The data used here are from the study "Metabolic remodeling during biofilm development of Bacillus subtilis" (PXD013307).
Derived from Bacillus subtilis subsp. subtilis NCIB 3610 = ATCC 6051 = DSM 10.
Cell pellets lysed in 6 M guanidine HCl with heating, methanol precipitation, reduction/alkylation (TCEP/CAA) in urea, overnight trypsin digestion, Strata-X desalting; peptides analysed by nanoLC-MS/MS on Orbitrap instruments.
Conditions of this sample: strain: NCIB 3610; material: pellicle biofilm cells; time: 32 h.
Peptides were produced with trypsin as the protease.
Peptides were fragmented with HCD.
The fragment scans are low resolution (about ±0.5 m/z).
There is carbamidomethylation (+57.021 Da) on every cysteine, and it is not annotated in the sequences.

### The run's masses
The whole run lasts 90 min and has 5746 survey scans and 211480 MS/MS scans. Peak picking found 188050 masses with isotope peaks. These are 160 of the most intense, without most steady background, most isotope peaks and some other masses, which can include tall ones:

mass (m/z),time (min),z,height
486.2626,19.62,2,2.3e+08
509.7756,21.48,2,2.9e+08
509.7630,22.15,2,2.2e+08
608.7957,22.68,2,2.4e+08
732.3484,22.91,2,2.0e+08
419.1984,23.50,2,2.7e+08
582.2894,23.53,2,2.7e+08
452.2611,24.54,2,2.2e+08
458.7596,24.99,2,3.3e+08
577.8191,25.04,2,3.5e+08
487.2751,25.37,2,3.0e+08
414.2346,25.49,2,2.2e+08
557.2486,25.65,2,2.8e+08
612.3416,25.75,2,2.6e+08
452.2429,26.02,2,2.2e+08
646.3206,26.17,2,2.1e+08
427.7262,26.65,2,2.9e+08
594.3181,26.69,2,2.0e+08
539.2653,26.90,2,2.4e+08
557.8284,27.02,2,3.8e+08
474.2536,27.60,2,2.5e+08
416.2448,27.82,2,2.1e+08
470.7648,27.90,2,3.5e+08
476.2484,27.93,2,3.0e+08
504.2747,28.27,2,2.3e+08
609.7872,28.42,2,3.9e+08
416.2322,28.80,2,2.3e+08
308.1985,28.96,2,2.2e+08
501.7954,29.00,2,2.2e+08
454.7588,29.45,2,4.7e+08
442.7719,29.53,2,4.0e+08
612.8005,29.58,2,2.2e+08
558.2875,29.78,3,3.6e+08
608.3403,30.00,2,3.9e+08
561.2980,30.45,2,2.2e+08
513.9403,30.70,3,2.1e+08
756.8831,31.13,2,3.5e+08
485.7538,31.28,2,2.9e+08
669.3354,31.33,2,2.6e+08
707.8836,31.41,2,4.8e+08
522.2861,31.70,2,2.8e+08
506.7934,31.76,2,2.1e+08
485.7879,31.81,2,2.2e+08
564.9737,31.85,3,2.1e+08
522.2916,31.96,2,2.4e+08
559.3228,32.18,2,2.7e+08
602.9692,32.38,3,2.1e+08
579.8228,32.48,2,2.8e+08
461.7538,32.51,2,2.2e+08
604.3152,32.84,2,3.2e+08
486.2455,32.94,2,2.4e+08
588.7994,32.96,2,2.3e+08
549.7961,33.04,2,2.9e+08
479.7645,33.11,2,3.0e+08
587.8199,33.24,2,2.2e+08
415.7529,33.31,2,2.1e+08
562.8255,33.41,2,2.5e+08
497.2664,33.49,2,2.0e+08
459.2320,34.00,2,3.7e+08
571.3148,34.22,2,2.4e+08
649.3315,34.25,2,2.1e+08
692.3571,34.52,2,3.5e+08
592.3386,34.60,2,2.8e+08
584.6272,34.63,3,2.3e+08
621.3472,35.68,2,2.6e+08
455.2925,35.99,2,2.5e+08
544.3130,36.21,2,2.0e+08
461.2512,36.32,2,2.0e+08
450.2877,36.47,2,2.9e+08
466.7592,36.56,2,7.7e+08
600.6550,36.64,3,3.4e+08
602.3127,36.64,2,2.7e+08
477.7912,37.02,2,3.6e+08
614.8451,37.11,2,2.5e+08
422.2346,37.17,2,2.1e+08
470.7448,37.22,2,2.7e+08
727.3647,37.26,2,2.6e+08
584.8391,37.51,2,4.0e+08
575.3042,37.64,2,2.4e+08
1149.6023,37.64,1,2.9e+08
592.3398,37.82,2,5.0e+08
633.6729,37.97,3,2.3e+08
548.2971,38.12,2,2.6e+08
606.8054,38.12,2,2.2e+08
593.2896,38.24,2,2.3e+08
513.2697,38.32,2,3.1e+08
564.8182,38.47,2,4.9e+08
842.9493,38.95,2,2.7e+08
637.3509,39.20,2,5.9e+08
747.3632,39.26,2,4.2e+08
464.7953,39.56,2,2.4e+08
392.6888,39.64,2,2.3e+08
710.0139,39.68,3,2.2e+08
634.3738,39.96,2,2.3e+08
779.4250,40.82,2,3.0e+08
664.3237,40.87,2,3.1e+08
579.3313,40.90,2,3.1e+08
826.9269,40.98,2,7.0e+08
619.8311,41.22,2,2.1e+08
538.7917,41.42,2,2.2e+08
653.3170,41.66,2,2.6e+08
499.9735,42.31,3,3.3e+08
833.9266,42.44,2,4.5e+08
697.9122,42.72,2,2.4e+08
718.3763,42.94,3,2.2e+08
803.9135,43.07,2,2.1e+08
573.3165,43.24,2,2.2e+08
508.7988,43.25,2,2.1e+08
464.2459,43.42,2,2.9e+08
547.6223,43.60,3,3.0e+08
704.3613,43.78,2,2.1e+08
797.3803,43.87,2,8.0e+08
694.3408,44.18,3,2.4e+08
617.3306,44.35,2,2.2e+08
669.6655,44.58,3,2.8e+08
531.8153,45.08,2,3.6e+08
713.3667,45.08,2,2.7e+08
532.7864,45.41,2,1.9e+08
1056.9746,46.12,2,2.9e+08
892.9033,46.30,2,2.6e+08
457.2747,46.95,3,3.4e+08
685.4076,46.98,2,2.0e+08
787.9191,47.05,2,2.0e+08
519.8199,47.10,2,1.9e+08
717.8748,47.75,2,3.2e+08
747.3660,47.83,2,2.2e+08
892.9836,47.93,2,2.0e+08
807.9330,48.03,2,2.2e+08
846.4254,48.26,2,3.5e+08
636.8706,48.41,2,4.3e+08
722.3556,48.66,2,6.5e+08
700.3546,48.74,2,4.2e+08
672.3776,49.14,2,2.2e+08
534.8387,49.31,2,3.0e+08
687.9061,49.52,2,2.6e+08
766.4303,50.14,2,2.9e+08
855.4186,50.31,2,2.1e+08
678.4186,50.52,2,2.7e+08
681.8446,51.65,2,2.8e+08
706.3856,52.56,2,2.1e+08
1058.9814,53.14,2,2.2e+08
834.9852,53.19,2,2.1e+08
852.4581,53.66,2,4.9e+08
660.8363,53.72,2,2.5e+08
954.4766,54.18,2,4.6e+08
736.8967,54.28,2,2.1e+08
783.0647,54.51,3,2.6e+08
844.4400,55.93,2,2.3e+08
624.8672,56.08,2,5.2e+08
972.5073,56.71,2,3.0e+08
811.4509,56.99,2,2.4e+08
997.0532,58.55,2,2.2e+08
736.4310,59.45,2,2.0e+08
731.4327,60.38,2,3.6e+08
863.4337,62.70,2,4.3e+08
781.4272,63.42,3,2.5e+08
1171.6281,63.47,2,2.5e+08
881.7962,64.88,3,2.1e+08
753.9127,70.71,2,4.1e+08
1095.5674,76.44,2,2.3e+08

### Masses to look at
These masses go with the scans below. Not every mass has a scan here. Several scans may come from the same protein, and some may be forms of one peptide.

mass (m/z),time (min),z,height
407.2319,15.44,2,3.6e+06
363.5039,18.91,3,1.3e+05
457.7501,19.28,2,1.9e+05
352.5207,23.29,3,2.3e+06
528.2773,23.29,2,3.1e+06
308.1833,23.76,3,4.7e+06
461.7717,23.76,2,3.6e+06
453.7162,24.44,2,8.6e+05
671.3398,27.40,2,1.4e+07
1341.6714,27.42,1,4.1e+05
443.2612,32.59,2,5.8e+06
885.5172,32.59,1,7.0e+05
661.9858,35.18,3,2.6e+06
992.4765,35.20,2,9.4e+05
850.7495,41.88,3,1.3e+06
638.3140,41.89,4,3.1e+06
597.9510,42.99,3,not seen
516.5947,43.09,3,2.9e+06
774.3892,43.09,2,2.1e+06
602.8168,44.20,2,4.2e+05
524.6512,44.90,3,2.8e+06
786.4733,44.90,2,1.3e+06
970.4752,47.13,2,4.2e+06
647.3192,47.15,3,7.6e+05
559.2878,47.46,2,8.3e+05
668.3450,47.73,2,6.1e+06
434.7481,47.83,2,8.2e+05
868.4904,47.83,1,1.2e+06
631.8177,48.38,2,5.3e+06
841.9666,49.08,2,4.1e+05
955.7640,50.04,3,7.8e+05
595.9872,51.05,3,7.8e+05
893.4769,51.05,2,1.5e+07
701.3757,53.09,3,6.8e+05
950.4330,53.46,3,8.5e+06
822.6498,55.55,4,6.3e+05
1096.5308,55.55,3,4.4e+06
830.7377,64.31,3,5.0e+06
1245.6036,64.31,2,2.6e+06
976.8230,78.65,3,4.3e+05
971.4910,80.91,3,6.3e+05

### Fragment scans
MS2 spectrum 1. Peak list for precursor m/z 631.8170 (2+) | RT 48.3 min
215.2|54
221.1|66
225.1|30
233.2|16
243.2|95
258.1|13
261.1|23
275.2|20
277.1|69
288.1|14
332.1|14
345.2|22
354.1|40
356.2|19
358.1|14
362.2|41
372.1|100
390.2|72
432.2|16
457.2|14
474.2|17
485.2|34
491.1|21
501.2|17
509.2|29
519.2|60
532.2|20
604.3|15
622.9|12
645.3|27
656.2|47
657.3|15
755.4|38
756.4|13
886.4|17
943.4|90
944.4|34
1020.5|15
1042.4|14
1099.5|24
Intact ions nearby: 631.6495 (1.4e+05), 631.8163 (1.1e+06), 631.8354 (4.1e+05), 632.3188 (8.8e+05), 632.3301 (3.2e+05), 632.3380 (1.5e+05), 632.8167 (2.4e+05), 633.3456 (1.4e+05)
Best hit: YGVGMVFFSQK
Conf.: 99%
Protein: Glutamate synthase [NADPH] large chain (gltA, P39812)
Assignments: {"b2": 221.1, "y2-NH3": 258.1, "y2": 275.2, "y3-NH3": 345.2, "y3": 362.2, "y4": 509.2, "precursor-H2O(2+)": 622.9, "y5": 656.2, "y5 13C": 657.3, "y6": 755.4, "y6 13C": 756.4, "y7": 886.4, "y8": 943.4, "y8 13C": 944.4, "y9": 1042.4, "y10": 1099.5}

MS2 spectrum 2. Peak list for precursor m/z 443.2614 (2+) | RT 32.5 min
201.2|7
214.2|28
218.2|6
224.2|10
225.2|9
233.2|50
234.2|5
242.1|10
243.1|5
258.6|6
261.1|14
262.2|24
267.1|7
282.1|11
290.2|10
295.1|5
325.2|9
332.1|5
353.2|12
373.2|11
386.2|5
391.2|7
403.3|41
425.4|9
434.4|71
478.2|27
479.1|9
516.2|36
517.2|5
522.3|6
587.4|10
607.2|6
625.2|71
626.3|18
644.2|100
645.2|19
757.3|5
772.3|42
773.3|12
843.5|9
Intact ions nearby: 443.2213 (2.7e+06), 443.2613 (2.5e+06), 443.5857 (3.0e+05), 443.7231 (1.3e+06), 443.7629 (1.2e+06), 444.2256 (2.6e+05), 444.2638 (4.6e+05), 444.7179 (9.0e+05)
Best hit: QIGAILDR
Conf.: 99%
Protein: Glutamate synthase [NADPH] large chain (gltA, P39812)
Assignments: {"a2": 214.2, "b2-H2O": 224.2, "b2": 242.1, "y4(2+)": 258.6, "b3-NH3": 282.1, "y2": 290.2, "b4-NH3": 353.2, "y3-NH3": 386.2, "y3": 403.3, "precursor-H2O(2+)": 434.4, "y4": 516.2, "y4 13C": 517.2, "y5": 587.4, "y6": 644.2, "y6 13C": 645.2}

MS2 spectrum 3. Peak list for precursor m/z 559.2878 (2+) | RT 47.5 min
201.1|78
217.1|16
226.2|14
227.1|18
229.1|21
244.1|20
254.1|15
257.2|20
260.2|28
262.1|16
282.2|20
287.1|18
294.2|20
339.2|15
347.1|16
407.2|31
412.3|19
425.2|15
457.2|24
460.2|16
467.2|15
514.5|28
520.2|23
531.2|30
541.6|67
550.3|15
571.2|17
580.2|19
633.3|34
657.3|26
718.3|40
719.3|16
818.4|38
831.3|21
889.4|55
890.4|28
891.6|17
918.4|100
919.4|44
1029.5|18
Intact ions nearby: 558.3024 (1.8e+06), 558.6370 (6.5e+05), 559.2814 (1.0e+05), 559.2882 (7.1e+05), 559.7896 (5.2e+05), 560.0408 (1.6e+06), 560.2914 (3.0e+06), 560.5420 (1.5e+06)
Best hit: AQSLFNYFK
Conf.: 99%
Protein: Glutamate synthase [NADPH] large chain (gltA, P39812)
Assignments: {"b3": 287.1, "y2": 294.2, "y3": 457.2, "y7(2+)": 460.2, "precursor-H2O(2+)": 550.3, "y4": 571.2, "y5": 718.3, "y5 13C": 719.3, "y6": 831.3, "y7": 918.4, "y7 13C": 919.4, "y8-NH3": 1029.5}

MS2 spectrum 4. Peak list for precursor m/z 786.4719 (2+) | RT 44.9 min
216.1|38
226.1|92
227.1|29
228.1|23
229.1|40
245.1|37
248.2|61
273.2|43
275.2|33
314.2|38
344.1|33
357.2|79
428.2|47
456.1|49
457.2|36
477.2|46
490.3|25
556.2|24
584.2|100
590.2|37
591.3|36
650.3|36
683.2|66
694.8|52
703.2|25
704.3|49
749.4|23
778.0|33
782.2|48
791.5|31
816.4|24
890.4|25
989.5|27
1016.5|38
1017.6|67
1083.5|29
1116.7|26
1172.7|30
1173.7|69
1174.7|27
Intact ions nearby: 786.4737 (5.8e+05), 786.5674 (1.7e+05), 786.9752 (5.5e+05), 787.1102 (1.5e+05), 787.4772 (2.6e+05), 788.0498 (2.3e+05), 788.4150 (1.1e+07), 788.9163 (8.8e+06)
Best hit: AISQGVSLLILSDKK
Conf.: 99%
Protein: Glutamate synthase [NADPH] large chain (gltA, P39812)
Assignments: {"y2": 275.2, "y4": 477.2, "b6": 556.2, "y5": 590.2, "y13(2+)": 694.8, "y6": 703.2, "y7": 816.4, "y9": 1016.5, "y11": 1172.7}

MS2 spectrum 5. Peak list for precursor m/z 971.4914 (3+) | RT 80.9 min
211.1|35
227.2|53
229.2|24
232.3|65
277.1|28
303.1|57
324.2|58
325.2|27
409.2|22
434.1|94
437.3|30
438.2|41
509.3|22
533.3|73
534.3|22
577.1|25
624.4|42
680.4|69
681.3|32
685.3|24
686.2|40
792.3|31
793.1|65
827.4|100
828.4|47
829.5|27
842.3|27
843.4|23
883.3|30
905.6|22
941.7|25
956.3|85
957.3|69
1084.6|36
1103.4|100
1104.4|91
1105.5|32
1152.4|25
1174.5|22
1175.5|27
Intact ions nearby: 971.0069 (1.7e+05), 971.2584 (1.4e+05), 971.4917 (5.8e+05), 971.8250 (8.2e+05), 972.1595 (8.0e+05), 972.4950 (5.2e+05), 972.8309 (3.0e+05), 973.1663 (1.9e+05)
Best hit: ILPILNADGSDSSILDNAFEFFVMAGR
Conf.: 90%
Protein: Glutamate synthase [NADPH] large chain (gltA, P39812)
Assignments: {"b2": 227.2, "y2": 232.3, "y3": 303.1, "b3": 324.2, "a4": 409.2, "y4": 434.1, "b4": 437.3, "y5": 533.3, "y5 13C": 534.3, "y6": 680.4, "y6 13C": 681.3, "y7": 827.4, "y7 13C": 828.4, "b18(2+)": 905.6, "y8": 956.3, "y9": 1103.4, "y10": 1174.5}

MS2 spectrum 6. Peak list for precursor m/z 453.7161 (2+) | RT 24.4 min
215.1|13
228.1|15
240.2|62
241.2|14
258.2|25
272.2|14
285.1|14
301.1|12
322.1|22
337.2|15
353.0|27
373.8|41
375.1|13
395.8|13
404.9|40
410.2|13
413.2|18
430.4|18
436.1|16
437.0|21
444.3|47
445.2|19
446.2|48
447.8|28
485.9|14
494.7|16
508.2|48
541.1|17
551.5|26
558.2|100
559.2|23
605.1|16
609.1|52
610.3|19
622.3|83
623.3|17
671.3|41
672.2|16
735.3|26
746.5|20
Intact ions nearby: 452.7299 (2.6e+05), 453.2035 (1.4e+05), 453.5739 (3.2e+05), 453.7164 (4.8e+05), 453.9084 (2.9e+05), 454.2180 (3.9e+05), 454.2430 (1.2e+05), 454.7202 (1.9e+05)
Best hit: GNINWM[Oxidation]R
Conf.: 98%
Protein: Glutamate synthase [NADPH] large chain (gltA, P39812)
Assignments: {"b3": 285.1, "y2": 322.1, "precursor-H2O(2+)": 444.3, "y3": 508.2, "y4": 622.3, "y4 13C": 623.3, "y5": 735.3}

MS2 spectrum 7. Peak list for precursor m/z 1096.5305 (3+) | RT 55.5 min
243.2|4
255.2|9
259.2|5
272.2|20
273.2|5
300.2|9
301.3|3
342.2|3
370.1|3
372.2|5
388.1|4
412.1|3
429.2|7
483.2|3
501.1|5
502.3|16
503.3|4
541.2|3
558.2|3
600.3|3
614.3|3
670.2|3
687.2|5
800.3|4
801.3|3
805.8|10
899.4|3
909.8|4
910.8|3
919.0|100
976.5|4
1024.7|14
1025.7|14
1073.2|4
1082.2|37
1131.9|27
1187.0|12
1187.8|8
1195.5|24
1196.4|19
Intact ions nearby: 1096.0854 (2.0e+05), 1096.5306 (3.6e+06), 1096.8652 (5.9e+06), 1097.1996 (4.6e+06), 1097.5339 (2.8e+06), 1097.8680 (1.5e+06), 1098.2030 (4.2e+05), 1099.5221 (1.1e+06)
Best hit: WLEEELVQVNPDPESREEEQFSDLLTR
Conf.: 90%
Protein: Glutamate synthase [NADPH] large chain (gltA, P39812)
Assignments: {"y2-NH3": 259.2, "a2": 272.2, "b2": 300.2, "y3-NH3": 372.2, "b3": 429.2, "y4": 502.3, "y4 13C": 503.3, "b4": 558.2, "y5-NH3": 600.3, "b5": 687.2, "b6": 800.3, "y13(2+)": 805.8, "b7": 899.4, "y17(2+)": 1024.7, "y20(2+)": 1195.5}

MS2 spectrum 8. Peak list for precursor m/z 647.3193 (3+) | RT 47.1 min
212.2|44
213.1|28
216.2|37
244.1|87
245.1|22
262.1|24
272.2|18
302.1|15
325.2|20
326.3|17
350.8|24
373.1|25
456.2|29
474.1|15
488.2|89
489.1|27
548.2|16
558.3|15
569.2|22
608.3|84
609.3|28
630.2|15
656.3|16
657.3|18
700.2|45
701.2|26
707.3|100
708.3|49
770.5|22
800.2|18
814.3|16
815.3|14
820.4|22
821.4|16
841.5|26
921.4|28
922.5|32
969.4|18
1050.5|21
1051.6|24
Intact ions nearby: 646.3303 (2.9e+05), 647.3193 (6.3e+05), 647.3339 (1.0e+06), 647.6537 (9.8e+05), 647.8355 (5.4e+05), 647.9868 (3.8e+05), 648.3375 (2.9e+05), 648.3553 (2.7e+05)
Against scan 7, the neutral mass is about 1347.63 Da lighter. Shared peaks include that scan's b4 and b6. Moved by the same mass, divided by the ion's charge: scan 7's y17(2+) to 350.8 (y6(2+) here).
Best hit: WLEEELVQVNPDPESR
Conf.: 99%
Protein: Glutamate synthase [NADPH] large chain (gltA, P39812)
Assignments: {"y2": 262.1, "a2": 272.2, "y5(2+)": 302.1, "y6(2+)": 350.8, "y3-H2O": 373.1, "y4": 488.2, "y4 13C": 489.1, "b4": 558.3, "y6": 700.2, "y6 13C": 701.2, "b6": 800.2, "y7": 814.3}

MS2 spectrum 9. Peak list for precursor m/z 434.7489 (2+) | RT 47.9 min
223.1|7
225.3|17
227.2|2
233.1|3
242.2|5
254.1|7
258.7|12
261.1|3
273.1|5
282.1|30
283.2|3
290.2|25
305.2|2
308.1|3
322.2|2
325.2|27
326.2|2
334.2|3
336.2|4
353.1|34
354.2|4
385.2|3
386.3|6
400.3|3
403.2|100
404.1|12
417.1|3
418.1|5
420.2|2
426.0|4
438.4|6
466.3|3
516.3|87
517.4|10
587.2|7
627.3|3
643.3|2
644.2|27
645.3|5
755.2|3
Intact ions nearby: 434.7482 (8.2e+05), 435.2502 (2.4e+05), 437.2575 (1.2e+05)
Compared with scan 2, the neutral mass is about 17.02 Da lighter. The peaks in common include that scan's y2, y3, y4, y4(2+) and y6. Shifted by that mass: scan 2's b2 to 225.3.
Best hit: [Gln->pyro-Glu]-QIGAILDR
Conf.: 99%
Protein: Glutamate synthase [NADPH] large chain (gltA, P39812)
Assignments: {"b2": 225.3, "a3": 254.1, "y4(2+)": 258.7, "y2-NH3": 273.1, "b3": 282.1, "y2": 290.2, "a4": 325.2, "b4-NH3": 336.2, "b4": 353.1, "b4 13C": 354.2, "y3-H2O": 385.2, "y3": 403.2, "y3 13C": 404.1, "b5": 466.3, "y4": 516.3, "y4 13C": 517.4, "y6": 644.2, "y6 13C": 645.3}

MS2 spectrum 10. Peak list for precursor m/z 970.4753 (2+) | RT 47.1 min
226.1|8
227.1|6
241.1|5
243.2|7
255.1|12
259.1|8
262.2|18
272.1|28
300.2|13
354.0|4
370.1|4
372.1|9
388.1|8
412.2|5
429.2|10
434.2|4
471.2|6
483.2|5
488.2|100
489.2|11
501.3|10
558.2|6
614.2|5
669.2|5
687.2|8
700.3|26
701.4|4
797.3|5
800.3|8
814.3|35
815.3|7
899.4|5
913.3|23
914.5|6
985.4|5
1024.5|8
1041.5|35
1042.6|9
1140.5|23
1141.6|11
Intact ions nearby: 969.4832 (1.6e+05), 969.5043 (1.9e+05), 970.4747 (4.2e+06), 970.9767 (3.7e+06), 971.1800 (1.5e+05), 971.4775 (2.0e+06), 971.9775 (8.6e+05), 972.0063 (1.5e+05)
Same neutral mass as scan 8, in a different charge state and at about the same time. Shared peaks include that scan's b4, b6, y2, y4, y6 and y7.
Best hit: WLEEELVQVNPDPESR
Conf.: 99%
Protein: Glutamate synthase [NADPH] large chain (gltA, P39812)
Assignments: {"y2": 262.2, "a2": 272.1, "b2": 300.2, "b3": 429.2, "y4-NH3": 471.2, "y4": 488.2, "y4 13C": 489.2, "b4": 558.2, "b5-H2O": 669.2, "b5": 687.2, "y6": 700.3, "y6 13C": 701.4, "y7-NH3": 797.3, "b6": 800.3, "y7": 814.3, "y7 13C": 815.3, "b7": 899.4, "y8": 913.3, "y8 13C": 914.5, "y9-NH3": 1024.5, "y9": 1041.5, "y9 13C": 1042.6, "y10": 1140.5, "y10 13C": 1141.6}

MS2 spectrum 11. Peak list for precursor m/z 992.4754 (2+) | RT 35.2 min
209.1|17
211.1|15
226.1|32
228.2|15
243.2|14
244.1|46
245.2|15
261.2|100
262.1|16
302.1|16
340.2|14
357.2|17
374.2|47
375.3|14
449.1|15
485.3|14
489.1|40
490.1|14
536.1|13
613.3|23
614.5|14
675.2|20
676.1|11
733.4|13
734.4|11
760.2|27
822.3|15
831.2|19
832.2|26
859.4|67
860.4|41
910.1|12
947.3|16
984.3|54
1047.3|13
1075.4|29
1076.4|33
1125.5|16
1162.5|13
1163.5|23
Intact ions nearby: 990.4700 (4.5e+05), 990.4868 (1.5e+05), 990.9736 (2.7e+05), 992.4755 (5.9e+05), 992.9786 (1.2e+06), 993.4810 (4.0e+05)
Best hit: AREQQFVSESFGEDLNK
Conf.: 99%
Protein: Glutamate synthase [NADPH] large chain (gltA, P39812)
Assignments: {"b2-NH3": 211.1, "b2": 228.2, "y2-H2O": 243.2, "y2-NH3": 244.1, "y2": 261.2, "b3-NH3": 340.2, "b3": 357.2, "y3": 374.2, "y3 13C": 375.3, "b4": 485.3, "y4": 489.1, "y4 13C": 490.1, "b5": 613.3, "y6": 675.2, "y6 13C": 676.1, "b6": 760.2, "y7": 822.3, "b7": 859.4, "b7 13C": 860.4, "precursor-NH3(2+)": 984.3, "b9": 1075.4, "y10": 1125.5, "b10": 1162.5}

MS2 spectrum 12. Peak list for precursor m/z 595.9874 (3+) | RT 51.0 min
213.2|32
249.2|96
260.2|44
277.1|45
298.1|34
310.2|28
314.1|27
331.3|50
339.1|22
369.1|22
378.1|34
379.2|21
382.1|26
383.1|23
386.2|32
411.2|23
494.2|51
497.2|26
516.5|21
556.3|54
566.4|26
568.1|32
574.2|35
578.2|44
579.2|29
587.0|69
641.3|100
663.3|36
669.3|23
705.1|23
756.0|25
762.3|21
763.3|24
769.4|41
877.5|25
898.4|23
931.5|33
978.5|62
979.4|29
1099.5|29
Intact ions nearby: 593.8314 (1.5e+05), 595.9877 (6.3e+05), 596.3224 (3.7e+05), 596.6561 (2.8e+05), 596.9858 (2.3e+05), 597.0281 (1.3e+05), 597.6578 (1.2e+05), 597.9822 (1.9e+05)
Best hit: LYTPVLSNEQFYALK
Conf.: 99%
Protein: Glutamate synthase [NADPH] large chain (gltA, P39812)
Assignments: {"a2": 249.2, "y2": 260.2, "b2": 277.1, "y3-NH3": 314.1, "y3": 331.3, "b3": 378.1, "y4": 494.2, "b5": 574.2, "y5": 641.3, "b6-H2O": 669.3, "y12(2+)": 705.1, "y6": 769.4, "y7": 898.4, "y9": 1099.5}

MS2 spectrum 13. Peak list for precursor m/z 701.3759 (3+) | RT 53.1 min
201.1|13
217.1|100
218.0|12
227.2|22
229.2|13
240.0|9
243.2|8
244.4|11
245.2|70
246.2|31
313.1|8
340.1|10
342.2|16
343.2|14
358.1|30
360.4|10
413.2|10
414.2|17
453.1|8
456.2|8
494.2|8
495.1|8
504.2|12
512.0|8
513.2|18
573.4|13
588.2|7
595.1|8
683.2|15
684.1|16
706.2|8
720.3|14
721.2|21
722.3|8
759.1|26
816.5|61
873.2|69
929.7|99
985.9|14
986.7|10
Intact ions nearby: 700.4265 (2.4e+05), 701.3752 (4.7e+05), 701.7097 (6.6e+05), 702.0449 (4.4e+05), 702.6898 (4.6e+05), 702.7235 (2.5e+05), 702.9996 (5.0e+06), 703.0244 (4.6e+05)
Best hit: MLLIDLEEGRIISDEEVK
Conf.: 99%
Protein: Glutamate synthase [NADPH] large chain (gltA, P39812)
Assignments: {"a2": 217.1, "y2-NH3": 229.2, "b2": 245.2, "b3-H2O": 340.1, "b3 or y3-NH3": 358.1, "b4-H2O": 453.1, "y4": 504.2, "y10(2+)": 573.4, "y6": 706.2, "y13(2+)": 759.1, "y14(2+)": 816.5, "y15(2+)": 873.2, "y16(2+)": 929.7, "y17(2+)": 985.9}

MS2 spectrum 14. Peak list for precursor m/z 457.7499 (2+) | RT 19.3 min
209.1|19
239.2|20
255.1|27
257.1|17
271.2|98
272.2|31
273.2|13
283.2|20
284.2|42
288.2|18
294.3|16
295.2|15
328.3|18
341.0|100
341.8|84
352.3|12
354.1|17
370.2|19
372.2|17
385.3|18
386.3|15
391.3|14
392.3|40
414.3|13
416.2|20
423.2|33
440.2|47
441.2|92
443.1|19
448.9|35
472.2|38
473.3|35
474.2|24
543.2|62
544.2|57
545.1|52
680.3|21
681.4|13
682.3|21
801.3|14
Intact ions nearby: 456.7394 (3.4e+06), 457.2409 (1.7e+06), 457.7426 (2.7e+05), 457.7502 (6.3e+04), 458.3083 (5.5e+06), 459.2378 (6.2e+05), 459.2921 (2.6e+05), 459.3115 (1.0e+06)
Best hit: no reliable match

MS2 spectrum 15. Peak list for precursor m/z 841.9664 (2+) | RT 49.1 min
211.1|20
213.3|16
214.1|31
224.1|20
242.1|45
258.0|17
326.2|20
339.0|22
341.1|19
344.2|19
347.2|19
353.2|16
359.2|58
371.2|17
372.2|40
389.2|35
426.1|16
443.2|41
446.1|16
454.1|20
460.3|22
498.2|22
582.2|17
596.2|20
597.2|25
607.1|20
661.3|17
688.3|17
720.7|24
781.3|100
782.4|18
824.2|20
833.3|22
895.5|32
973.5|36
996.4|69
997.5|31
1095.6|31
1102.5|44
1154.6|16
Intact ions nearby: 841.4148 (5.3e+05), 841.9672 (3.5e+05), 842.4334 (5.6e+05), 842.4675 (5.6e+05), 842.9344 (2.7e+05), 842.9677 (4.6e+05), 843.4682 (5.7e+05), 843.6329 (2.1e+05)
Best hit: QLFAQVTNPPIDAIR
Conf.: 99%
Protein: Glutamate synthase [NADPH] large chain (gltA, P39812)
Assignments: {"a2": 214.1, "b2-H2O": 224.1, "b2": 242.1, "y3-H2O": 341.1, "y3": 359.2, "b3-H2O": 371.2, "b3-NH3": 372.2, "b3": 389.2, "b4-NH3": 443.2, "b4": 460.3, "y7": 781.3, "y7 13C": 782.4, "precursor-H2O(2+)": 833.3, "y8": 895.5, "y9": 996.4, "y9 13C": 997.5, "y10": 1095.6}

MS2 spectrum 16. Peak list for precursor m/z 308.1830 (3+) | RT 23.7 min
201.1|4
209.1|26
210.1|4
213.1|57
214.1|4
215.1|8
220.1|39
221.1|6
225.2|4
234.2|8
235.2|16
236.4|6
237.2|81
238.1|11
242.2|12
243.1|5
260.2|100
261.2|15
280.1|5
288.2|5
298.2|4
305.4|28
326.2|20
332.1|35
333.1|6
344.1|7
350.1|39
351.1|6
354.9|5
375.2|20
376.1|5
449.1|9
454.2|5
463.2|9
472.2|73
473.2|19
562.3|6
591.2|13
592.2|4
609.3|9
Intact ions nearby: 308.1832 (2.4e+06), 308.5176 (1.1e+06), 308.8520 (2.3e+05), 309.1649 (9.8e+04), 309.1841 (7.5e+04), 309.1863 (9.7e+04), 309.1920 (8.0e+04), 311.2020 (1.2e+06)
Best hit: TIVHPDLK
Conf.: 98%
Protein: Glutamate synthase [NADPH] large chain (gltA, P39812)
Assignments: {"b2": 215.1, "y2-H2O": 242.2, "y2": 260.2, "y5(2+)": 305.4, "b6(2+)": 332.1, "y6(2+)": 354.9, "y3": 375.2, "y3 13C": 376.1, "y4": 472.2, "y4 13C": 473.2, "y5": 609.3}

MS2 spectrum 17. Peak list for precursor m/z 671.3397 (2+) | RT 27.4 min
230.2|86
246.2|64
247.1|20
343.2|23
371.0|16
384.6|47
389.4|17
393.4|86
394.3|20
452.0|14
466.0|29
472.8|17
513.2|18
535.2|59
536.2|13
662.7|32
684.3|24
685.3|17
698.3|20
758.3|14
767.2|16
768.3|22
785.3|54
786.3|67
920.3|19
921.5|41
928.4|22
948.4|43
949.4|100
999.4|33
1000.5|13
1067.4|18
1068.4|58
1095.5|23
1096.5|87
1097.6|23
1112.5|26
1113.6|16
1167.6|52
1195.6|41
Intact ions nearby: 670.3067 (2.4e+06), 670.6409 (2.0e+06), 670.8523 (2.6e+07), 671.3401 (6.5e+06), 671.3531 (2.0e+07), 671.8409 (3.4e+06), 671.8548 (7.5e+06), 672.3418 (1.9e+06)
Best hit: TQIATEYPYQK
Conf.: 99%
Protein: Glutamate synthase [NADPH] large chain (gltA, P39812)
Assignments: {"b2": 230.2, "b3": 343.2, "y4": 535.2, "y4 13C": 536.2, "precursor-H2O(2+)": 662.7, "y5": 698.3, "y7": 928.4, "y8": 999.4, "y8 13C": 1000.5, "b9": 1067.4, "y9-NH3": 1095.5, "y9": 1112.5, "y9 13C": 1113.6, "b10": 1195.6}

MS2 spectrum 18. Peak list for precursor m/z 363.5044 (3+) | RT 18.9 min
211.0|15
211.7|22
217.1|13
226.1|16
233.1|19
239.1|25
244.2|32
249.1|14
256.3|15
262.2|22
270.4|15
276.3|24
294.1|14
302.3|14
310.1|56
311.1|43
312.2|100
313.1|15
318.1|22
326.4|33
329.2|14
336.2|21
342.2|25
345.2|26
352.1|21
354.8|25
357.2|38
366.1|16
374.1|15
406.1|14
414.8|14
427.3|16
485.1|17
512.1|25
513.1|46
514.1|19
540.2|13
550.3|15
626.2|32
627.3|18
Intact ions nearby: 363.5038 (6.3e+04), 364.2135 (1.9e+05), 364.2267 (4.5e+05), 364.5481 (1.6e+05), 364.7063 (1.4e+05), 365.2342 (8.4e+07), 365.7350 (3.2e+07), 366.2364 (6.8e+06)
Best hit: M[Oxidation]LCQLDHR
Conf.: 95%
Protein: Glutamate synthase [NADPH] large chain (gltA, P39812)
Assignments: {"a2": 233.1, "y2": 312.2, "y6(2+)": 414.8, "y3": 427.3, "y4": 540.2}

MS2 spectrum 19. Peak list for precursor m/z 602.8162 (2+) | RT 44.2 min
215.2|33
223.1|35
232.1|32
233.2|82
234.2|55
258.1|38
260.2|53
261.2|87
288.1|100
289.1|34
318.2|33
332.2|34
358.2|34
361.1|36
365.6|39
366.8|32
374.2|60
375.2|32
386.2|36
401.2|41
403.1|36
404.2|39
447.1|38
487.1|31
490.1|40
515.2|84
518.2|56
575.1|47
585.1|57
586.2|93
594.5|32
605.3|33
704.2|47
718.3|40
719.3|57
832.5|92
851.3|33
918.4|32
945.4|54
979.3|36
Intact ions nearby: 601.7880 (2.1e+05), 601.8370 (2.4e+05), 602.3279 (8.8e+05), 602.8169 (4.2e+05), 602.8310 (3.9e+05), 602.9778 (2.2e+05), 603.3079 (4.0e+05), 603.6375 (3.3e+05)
Best hit: M[Oxidation]LLIDLEEGR
Conf.: 99%
Protein: Glutamate synthase [NADPH] large chain (gltA, P39812)
Assignments: {"y2": 232.1, "a2": 233.2, "b2": 261.2, "y3": 361.1, "b3": 374.2, "b4": 487.1, "y4": 490.1, "y6": 718.3}

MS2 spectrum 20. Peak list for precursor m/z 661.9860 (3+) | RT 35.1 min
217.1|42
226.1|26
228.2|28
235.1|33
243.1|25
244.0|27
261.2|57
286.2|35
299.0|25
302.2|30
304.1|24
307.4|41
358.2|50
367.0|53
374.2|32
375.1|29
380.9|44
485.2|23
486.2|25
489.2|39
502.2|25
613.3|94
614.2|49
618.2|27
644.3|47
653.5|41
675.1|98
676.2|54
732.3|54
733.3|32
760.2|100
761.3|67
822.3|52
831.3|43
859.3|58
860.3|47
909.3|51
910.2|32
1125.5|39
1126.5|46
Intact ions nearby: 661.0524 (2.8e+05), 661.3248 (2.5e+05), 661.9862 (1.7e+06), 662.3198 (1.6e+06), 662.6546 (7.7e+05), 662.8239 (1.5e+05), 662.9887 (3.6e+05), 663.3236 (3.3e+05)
The same neutral mass as scan 11, in a different charge state and at about the same time. Shared peaks include scan 11's b6, b7, y2, y3, y4, y6, y7 and y10.
Best hit: AREQQFVSESFGEDLNK
Conf.: 99%
Protein: Glutamate synthase [NADPH] large chain (gltA, P39812)
Assignments: {"b2": 228.2, "b4(2+) or y2-H2O": 243.1, "y2-NH3": 244.0, "y2": 261.2, "y3": 374.2, "b4": 485.2, "y4": 489.2, "b5 or y11(2+)": 613.3, "y5": 618.2, "y6": 675.1, "y6 13C": 676.2, "b6": 760.2, "y7": 822.3, "b7": 859.3, "y8": 909.3, "y8 13C": 910.2, "y10": 1125.5}

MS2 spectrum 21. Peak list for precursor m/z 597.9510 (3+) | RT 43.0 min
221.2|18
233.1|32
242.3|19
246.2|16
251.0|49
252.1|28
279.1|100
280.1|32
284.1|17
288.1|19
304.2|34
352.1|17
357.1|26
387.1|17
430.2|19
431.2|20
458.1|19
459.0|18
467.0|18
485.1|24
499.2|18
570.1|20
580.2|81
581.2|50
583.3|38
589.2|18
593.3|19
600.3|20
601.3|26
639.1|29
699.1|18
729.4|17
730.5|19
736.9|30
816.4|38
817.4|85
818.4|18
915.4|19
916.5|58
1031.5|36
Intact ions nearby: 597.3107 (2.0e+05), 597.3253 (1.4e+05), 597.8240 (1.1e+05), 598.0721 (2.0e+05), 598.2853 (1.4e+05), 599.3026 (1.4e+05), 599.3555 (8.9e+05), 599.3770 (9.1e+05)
Best hit: YGVGMVFFSQKEDER
Conf.: 90%
Protein: Glutamate synthase [NADPH] large chain (gltA, P39812)
Assignments: {"b2": 221.2, "y2": 304.2, "b6-H2O": 589.2, "y9(2+)": 593.3, "y12(2+)": 736.9}

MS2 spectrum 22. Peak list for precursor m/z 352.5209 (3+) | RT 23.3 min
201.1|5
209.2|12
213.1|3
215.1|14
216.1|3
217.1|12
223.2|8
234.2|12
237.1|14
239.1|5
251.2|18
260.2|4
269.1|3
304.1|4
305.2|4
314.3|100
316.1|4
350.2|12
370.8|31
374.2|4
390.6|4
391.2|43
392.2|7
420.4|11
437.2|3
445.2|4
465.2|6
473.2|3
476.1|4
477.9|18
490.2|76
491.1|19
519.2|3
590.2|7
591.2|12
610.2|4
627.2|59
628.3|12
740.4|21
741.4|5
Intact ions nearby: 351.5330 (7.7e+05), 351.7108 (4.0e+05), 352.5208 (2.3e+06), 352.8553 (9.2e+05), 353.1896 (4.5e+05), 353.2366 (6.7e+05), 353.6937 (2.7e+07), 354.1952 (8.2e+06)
Best hit: TDVLHVSER
Conf.: 99%
Protein: a variant or close relative of Glutamate synthase [NADPH] large chain (gltA, P39812)
Assignments: {"b4(2+)": 215.1, "b2": 217.1, "y2": 304.1, "y5(2+)": 314.3, "b3": 316.1, "y6(2+)": 370.8, "y3-NH3": 374.2, "y3": 391.2, "y3 13C": 392.2, "y7(2+)": 420.4, "y4-NH3": 473.2, "y8(2+)": 477.9, "y4": 490.2, "y4 13C": 491.1, "y5": 627.2, "y5 13C": 628.3, "y6": 740.4, "y6 13C": 741.4}

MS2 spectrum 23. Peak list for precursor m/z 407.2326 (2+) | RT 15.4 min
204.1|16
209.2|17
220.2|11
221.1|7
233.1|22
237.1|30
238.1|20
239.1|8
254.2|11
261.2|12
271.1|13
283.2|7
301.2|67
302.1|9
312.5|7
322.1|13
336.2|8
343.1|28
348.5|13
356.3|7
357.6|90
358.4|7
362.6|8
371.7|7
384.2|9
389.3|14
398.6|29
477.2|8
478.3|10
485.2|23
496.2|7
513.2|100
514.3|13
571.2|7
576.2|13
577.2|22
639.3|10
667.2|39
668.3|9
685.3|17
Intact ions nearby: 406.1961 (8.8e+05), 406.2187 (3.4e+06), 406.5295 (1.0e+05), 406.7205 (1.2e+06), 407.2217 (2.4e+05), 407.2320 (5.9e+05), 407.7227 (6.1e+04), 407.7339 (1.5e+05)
Best hit: NRLEPGK
Conf.: 99%
Protein: Glutamate synthase [NADPH] large chain (gltA, P39812)
Assignments: {"y2": 204.1, "b2-NH3": 254.2, "b2": 271.1, "y3-H2O": 283.2, "y3": 301.2, "a3": 356.3, "b3": 384.2, "b4-NH3": 496.2, "b4": 513.2, "b4 13C": 514.3, "b6": 667.2, "b6 13C": 668.3}

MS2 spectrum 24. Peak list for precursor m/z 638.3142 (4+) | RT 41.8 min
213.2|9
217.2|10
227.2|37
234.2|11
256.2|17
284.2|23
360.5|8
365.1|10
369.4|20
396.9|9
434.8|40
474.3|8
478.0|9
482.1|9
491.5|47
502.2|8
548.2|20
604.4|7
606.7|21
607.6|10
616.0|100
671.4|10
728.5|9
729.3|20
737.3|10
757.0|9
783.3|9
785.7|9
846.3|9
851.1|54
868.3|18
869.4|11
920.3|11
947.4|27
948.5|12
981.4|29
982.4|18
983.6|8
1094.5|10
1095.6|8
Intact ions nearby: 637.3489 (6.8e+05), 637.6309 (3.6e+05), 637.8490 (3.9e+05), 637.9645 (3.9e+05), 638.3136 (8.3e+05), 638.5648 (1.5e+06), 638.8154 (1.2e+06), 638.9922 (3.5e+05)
Best hit: KPAHTAMMLIPEPWTENTHMSK
Conf.: 99%
Protein: Glutamate synthase [NADPH] large chain (gltA, P39812)
Assignments: {"y2": 234.2, "y3": 365.1, "b7(2+)": 369.4, "b8(2+)": 434.8, "y8(2+)": 474.3, "b9(2+)": 491.5, "y4": 502.2, "y10(2+)": 616.0, "y11-H2O(2+)": 671.4, "b7": 737.3, "y13(2+)": 785.7, "y7": 846.3, "b8": 868.3, "b8 13C": 869.4, "y8": 947.4, "y8 13C": 948.5, "b9": 981.4, "b9 13C": 982.4, "b10": 1094.5, "b10 13C": 1095.6}

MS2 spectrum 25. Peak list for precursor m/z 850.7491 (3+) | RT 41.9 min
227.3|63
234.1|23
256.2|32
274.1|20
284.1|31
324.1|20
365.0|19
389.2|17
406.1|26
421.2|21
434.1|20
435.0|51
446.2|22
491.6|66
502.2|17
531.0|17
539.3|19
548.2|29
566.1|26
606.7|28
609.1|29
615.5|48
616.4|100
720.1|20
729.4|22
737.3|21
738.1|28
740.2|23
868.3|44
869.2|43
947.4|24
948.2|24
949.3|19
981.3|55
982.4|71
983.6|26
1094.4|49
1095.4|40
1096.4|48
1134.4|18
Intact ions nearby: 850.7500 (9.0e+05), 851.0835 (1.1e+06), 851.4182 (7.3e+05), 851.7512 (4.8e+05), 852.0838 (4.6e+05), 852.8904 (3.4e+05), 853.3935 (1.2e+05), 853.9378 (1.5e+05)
Same neutral mass as scan 24, in a different charge state and at about the same time. Shared peaks include scan 24's b8(2+), b9, b9(2+), b10, y2, y3, y4 and y8.
Best hit: KPAHTAMMLIPEPWTENTHMSK
Conf.: 99%
Protein: Glutamate synthase [NADPH] large chain (gltA, P39812)
Assignments: {"y2": 234.1, "y3": 365.0, "a4": 406.1, "b4": 434.1, "b8(2+)": 435.0, "b9(2+)": 491.6, "y4": 502.2, "b10(2+)": 548.2, "b7": 737.3, "b8": 868.3, "y8": 947.4, "b9": 981.3, "b10": 1094.4, "b10 13C": 1095.4}

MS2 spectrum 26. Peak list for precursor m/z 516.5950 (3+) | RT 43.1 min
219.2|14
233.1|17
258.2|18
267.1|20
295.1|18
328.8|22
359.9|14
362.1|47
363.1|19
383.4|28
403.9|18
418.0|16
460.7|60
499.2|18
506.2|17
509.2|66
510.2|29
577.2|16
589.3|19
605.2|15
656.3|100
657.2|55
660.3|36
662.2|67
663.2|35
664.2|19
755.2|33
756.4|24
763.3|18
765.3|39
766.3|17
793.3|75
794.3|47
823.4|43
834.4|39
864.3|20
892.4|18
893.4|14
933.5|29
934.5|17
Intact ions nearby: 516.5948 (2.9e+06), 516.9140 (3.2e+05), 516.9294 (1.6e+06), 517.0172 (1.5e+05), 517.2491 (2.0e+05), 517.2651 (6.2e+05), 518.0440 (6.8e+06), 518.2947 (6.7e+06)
Compared with scan 1, the neutral mass is about 285.14 Da heavier. Recurring here: scan 1's y3, y4, y5 and y6. Moved by the same mass: that scan's b2 to 506.2 (b4 here).
Best hit: ERYGVGMVFFSQK
Conf.: 99%
Protein: Glutamate synthase [NADPH] large chain (gltA, P39812)
Assignments: {"y5(2+)": 328.8, "y3": 362.1, "b4": 506.2, "y4": 509.2, "y4 13C": 510.2, "b5": 605.2, "y5": 656.3, "y5 13C": 657.2, "b6": 662.2, "b6 13C": 663.2, "y6": 755.2, "b7": 793.3, "b7 13C": 794.3, "b8": 892.4}

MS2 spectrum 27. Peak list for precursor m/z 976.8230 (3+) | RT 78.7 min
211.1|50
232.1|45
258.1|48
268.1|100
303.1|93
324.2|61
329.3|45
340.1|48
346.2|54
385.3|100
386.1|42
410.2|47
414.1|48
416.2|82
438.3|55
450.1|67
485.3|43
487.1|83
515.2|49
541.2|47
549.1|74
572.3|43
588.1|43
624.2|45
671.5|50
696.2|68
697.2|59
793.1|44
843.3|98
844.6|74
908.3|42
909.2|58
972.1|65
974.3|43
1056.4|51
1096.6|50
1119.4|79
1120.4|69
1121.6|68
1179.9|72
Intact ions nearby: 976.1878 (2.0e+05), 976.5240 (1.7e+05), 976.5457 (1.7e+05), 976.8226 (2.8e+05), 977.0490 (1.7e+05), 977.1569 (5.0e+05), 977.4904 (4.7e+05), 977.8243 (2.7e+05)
Against scan 5, the neutral mass is about 15.99 Da heavier. Shared peaks include scan 5's b3, y2 and y3. Moved by the same mass: that scan's y4 to 450.1, y5 to 549.1, y6 to 696.2, y7 to 843.3, y9 to 1119.4.
Best hit: ILPILNADGSDSSILDNAFEFFVM[Oxidation]AGR
Conf.: 90%
Protein: Glutamate synthase [NADPH] large chain (gltA, P39812)
Assignments: {"y2": 232.1, "y3": 303.1, "b3": 324.2, "y4": 450.1, "y5": 549.1, "y6": 696.2, "y7": 843.3, "y9": 1119.4, "y9 13C": 1120.4}

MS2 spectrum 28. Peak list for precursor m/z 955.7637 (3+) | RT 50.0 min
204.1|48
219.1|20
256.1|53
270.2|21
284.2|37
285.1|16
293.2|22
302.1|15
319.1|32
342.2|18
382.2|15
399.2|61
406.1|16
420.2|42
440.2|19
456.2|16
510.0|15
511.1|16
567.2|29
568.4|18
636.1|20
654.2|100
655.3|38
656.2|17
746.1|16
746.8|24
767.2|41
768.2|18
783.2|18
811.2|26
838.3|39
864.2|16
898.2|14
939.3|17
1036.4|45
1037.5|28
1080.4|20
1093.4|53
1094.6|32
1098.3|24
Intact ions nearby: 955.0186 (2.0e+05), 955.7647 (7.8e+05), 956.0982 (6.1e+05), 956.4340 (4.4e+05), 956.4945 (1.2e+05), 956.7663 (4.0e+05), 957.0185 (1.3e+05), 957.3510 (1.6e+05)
Best hit: AFYEYHSSLM[Oxidation]EPWDGPTAISFTDGK
Conf.: 99%
Protein: Glutamate synthase [NADPH] large chain (gltA, P39812)
Assignments: {"y2": 204.1, "b2": 219.1, "b4(2+)": 256.1, "y5(2+)": 284.2, "y3-NH3": 302.1, "y3": 319.1, "b3": 382.2, "b6(2+)": 406.1, "y4": 420.2, "b4": 511.1, "y5": 567.2, "y6-H2O": 636.1, "y6": 654.2, "y6 13C": 655.3, "y14(2+)": 746.8, "y7": 767.2, "y7 13C": 768.2, "a6": 783.2, "b6": 811.2, "y8": 838.3, "b7": 898.2, "y9": 939.3, "y10": 1036.4, "y10 13C": 1037.5, "b9-H2O": 1080.4, "y11": 1093.4, "y11 13C": 1094.6, "b9": 1098.3}

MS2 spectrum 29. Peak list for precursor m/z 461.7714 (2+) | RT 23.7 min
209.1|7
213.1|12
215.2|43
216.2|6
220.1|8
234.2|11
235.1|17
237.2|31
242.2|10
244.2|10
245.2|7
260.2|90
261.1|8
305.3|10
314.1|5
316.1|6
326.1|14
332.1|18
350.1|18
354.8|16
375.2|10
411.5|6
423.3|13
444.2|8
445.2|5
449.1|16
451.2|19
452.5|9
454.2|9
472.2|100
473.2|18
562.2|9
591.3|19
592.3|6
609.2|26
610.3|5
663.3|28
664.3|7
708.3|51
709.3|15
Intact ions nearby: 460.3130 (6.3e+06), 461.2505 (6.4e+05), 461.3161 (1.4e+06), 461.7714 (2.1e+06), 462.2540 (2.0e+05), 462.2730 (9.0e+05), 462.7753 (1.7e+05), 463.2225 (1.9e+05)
The same neutral mass as scan 16, at another charge and at about the same time. The peaks in common include that scan's b2, b6(2+), y2, y3, y4, y5, y5(2+) and y6(2+).
Best hit: TIVHPDLK
Conf.: 99%
Protein: Glutamate synthase [NADPH] large chain (gltA, P39812)
Assignments: {"b2": 215.2, "y2-H2O": 242.2, "y2": 260.2, "y5(2+)": 305.3, "b3": 314.1, "b6(2+)": 332.1, "y6(2+)": 354.8, "y3": 375.2, "b4": 451.2, "y4-H2O": 454.2, "y4": 472.2, "y4 13C": 473.2, "y5-H2O": 591.3, "y5": 609.2, "y5 13C": 610.3, "b6": 663.3, "b6 13C": 664.3, "y6": 708.3, "y6 13C": 709.3}

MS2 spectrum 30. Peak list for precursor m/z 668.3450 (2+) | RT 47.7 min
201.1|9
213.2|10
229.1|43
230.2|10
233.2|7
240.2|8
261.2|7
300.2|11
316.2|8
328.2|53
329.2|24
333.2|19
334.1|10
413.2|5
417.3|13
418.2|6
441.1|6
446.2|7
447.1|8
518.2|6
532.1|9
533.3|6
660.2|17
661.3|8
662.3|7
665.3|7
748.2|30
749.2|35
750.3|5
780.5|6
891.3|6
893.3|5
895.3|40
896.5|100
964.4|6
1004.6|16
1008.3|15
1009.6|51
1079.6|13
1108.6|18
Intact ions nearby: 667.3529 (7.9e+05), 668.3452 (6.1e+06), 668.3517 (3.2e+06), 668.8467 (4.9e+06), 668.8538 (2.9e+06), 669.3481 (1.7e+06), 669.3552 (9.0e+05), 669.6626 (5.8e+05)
Best hit: IDVLFSEDLER
Conf.: 99%
Protein: Glutamate synthase [NADPH] large chain (gltA, P39812)
Assignments: {"a2": 201.1, "b2": 229.1, "a3": 300.2, "b3": 328.2, "a4": 413.2, "y3": 417.3, "b4": 441.1, "y4": 532.1, "precursor-NH3(2+)": 660.2, "y6": 748.2, "a8": 891.3, "y7": 895.3, "y8": 1008.3}

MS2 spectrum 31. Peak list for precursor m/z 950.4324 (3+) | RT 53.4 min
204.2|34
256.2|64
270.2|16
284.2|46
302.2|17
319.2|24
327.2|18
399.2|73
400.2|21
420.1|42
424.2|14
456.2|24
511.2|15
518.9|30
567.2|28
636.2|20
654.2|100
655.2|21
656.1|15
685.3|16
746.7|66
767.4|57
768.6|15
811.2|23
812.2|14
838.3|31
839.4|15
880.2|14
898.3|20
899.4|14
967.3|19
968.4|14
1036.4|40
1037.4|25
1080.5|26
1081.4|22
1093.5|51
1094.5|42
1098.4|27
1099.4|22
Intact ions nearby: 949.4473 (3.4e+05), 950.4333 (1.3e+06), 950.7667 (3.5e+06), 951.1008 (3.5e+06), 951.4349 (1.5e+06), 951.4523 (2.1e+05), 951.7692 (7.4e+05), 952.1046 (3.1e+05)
Against scan 28, this peptide measures about 15.99 Da lighter. Shared peaks include that scan's y5, y5(2+), y6, y7, y8, y10, y11 and y14(2+).
Best hit: AFYEYHSSLMEPWDGPTAISFTDGK
Conf.: 99%
Protein: Glutamate synthase [NADPH] large chain (gltA, P39812)
Assignments: {"y2": 204.2, "b4(2+)": 256.2, "y5(2+)": 284.2, "y3": 319.2, "y4": 420.1, "b4": 511.2, "y10(2+)": 518.9, "y5": 567.2, "y6-H2O": 636.2, "y6": 654.2, "y6 13C": 655.2, "y14(2+)": 746.7, "y7": 767.4, "b6 or y15(2+)": 811.2, "y8": 838.3, "y8 13C": 839.4, "b7-H2O": 880.2, "b7": 898.3, "b7 13C": 899.4, "b8-H2O": 967.3, "b8-H2O 13C": 968.4, "y10": 1036.4, "y10 13C": 1037.4, "b9-H2O": 1080.5, "b9-H2O 13C": 1081.4, "y11": 1093.5, "y11 13C": 1094.5, "b9 or b19(2+)": 1098.4}

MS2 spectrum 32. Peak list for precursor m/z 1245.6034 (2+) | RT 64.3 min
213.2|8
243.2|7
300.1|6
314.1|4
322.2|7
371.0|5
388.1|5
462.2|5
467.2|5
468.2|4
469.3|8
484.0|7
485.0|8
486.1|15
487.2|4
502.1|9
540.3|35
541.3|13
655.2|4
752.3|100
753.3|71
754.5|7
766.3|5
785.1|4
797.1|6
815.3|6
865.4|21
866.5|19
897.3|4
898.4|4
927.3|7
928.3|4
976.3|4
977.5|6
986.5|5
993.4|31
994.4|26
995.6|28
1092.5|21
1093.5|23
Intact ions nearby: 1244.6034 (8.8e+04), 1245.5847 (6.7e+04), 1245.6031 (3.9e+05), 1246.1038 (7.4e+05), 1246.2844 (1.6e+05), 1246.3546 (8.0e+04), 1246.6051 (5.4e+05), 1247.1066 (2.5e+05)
Best hit: GGQGSDPDTGDGAGLLVQIPDAFFR
Conf.: 99%
Protein: Glutamate synthase [NADPH] large chain (gltA, P39812)
Assignments: {"b3": 243.2, "b4": 300.1, "y2": 322.2, "y3": 469.3, "b6-H2O": 484.0, "b6-NH3": 485.0, "b6": 502.1, "y4": 540.3, "y4 13C": 541.3, "y5": 655.2, "y6": 752.3, "b9-H2O": 797.1, "b9": 815.3, "y7": 865.4, "y8": 993.4, "y9": 1092.5}

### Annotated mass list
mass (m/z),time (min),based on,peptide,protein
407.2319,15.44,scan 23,NRLEPGK,gltA
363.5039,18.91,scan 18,M[Oxidation]LCQLDHR,gltA
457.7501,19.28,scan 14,unassigned,-
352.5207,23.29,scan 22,TDVLHVSER,a variant or close relative of gltA
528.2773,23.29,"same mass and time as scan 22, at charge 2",TDVLHVSER,a variant or close relative of gltA
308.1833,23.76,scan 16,TIVHPDLK,gltA
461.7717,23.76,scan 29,TIVHPDLK,gltA
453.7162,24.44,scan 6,GNINWM[Oxidation]R,gltA
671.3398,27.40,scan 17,TQIATEYPYQK,gltA
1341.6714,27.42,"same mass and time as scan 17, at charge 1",TQIATEYPYQK,gltA
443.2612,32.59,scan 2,QIGAILDR,gltA
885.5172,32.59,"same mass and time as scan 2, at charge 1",QIGAILDR,gltA
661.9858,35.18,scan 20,AREQQFVSESFGEDLNK,gltA
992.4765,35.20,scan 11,AREQQFVSESFGEDLNK,gltA
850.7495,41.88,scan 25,KPAHTAMMLIPEPWTENTHMSK,gltA
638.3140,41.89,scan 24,KPAHTAMMLIPEPWTENTHMSK,gltA
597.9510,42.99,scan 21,YGVGMVFFSQKEDER,gltA
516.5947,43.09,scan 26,ERYGVGMVFFSQK,gltA
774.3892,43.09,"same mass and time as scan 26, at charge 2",ERYGVGMVFFSQK,gltA
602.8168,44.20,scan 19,M[Oxidation]LLIDLEEGR,gltA
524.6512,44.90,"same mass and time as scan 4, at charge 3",AISQGVSLLILSDKK,gltA
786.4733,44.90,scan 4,AISQGVSLLILSDKK,gltA
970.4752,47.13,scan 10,WLEEELVQVNPDPESR,gltA
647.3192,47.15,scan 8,WLEEELVQVNPDPESR,gltA
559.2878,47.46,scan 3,AQSLFNYFK,gltA
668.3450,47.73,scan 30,IDVLFSEDLER,gltA
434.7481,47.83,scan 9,[Gln->pyro-Glu]-QIGAILDR,gltA
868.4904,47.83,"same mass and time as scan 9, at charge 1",[Gln->pyro-Glu]-QIGAILDR,gltA
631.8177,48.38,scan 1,YGVGMVFFSQK,gltA
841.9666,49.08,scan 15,QLFAQVTNPPIDAIR,gltA
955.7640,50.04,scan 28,AFYEYHSSLM[Oxidation]EPWDGPTAISFTDGK,gltA
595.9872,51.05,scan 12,LYTPVLSNEQFYALK,gltA
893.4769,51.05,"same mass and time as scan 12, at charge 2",LYTPVLSNEQFYALK,gltA
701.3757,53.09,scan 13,MLLIDLEEGRIISDEEVK,gltA
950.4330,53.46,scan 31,AFYEYHSSLMEPWDGPTAISFTDGK,gltA
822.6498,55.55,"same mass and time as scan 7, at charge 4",WLEEELVQVNPDPESREEEQFSDLLTR,gltA
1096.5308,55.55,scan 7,WLEEELVQVNPDPESREEEQFSDLLTR,gltA
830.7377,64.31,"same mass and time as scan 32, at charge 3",GGQGSDPDTGDGAGLLVQIPDAFFR,gltA
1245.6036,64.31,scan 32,GGQGSDPDTGDGAGLLVQIPDAFFR,gltA
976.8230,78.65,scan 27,ILPILNADGSDSSILDNAFEFFVM[Oxidation]AGR,gltA
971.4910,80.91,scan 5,ILPILNADGSDSSILDNAFEFFVMAGR,gltA

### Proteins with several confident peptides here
- Scans 1, 2, 3, 4, 5, 6, 7, 8, 9, 10, 11, 12, 13, 15, 16, 17, 18, 19, 20, 21, 22, 23, 24, 25, 26, 27, 28, 29, 30, 31 and 32: 24 peptides of Glutamate synthase [NADPH] large chain (gltA, P39812) or of its close relatives.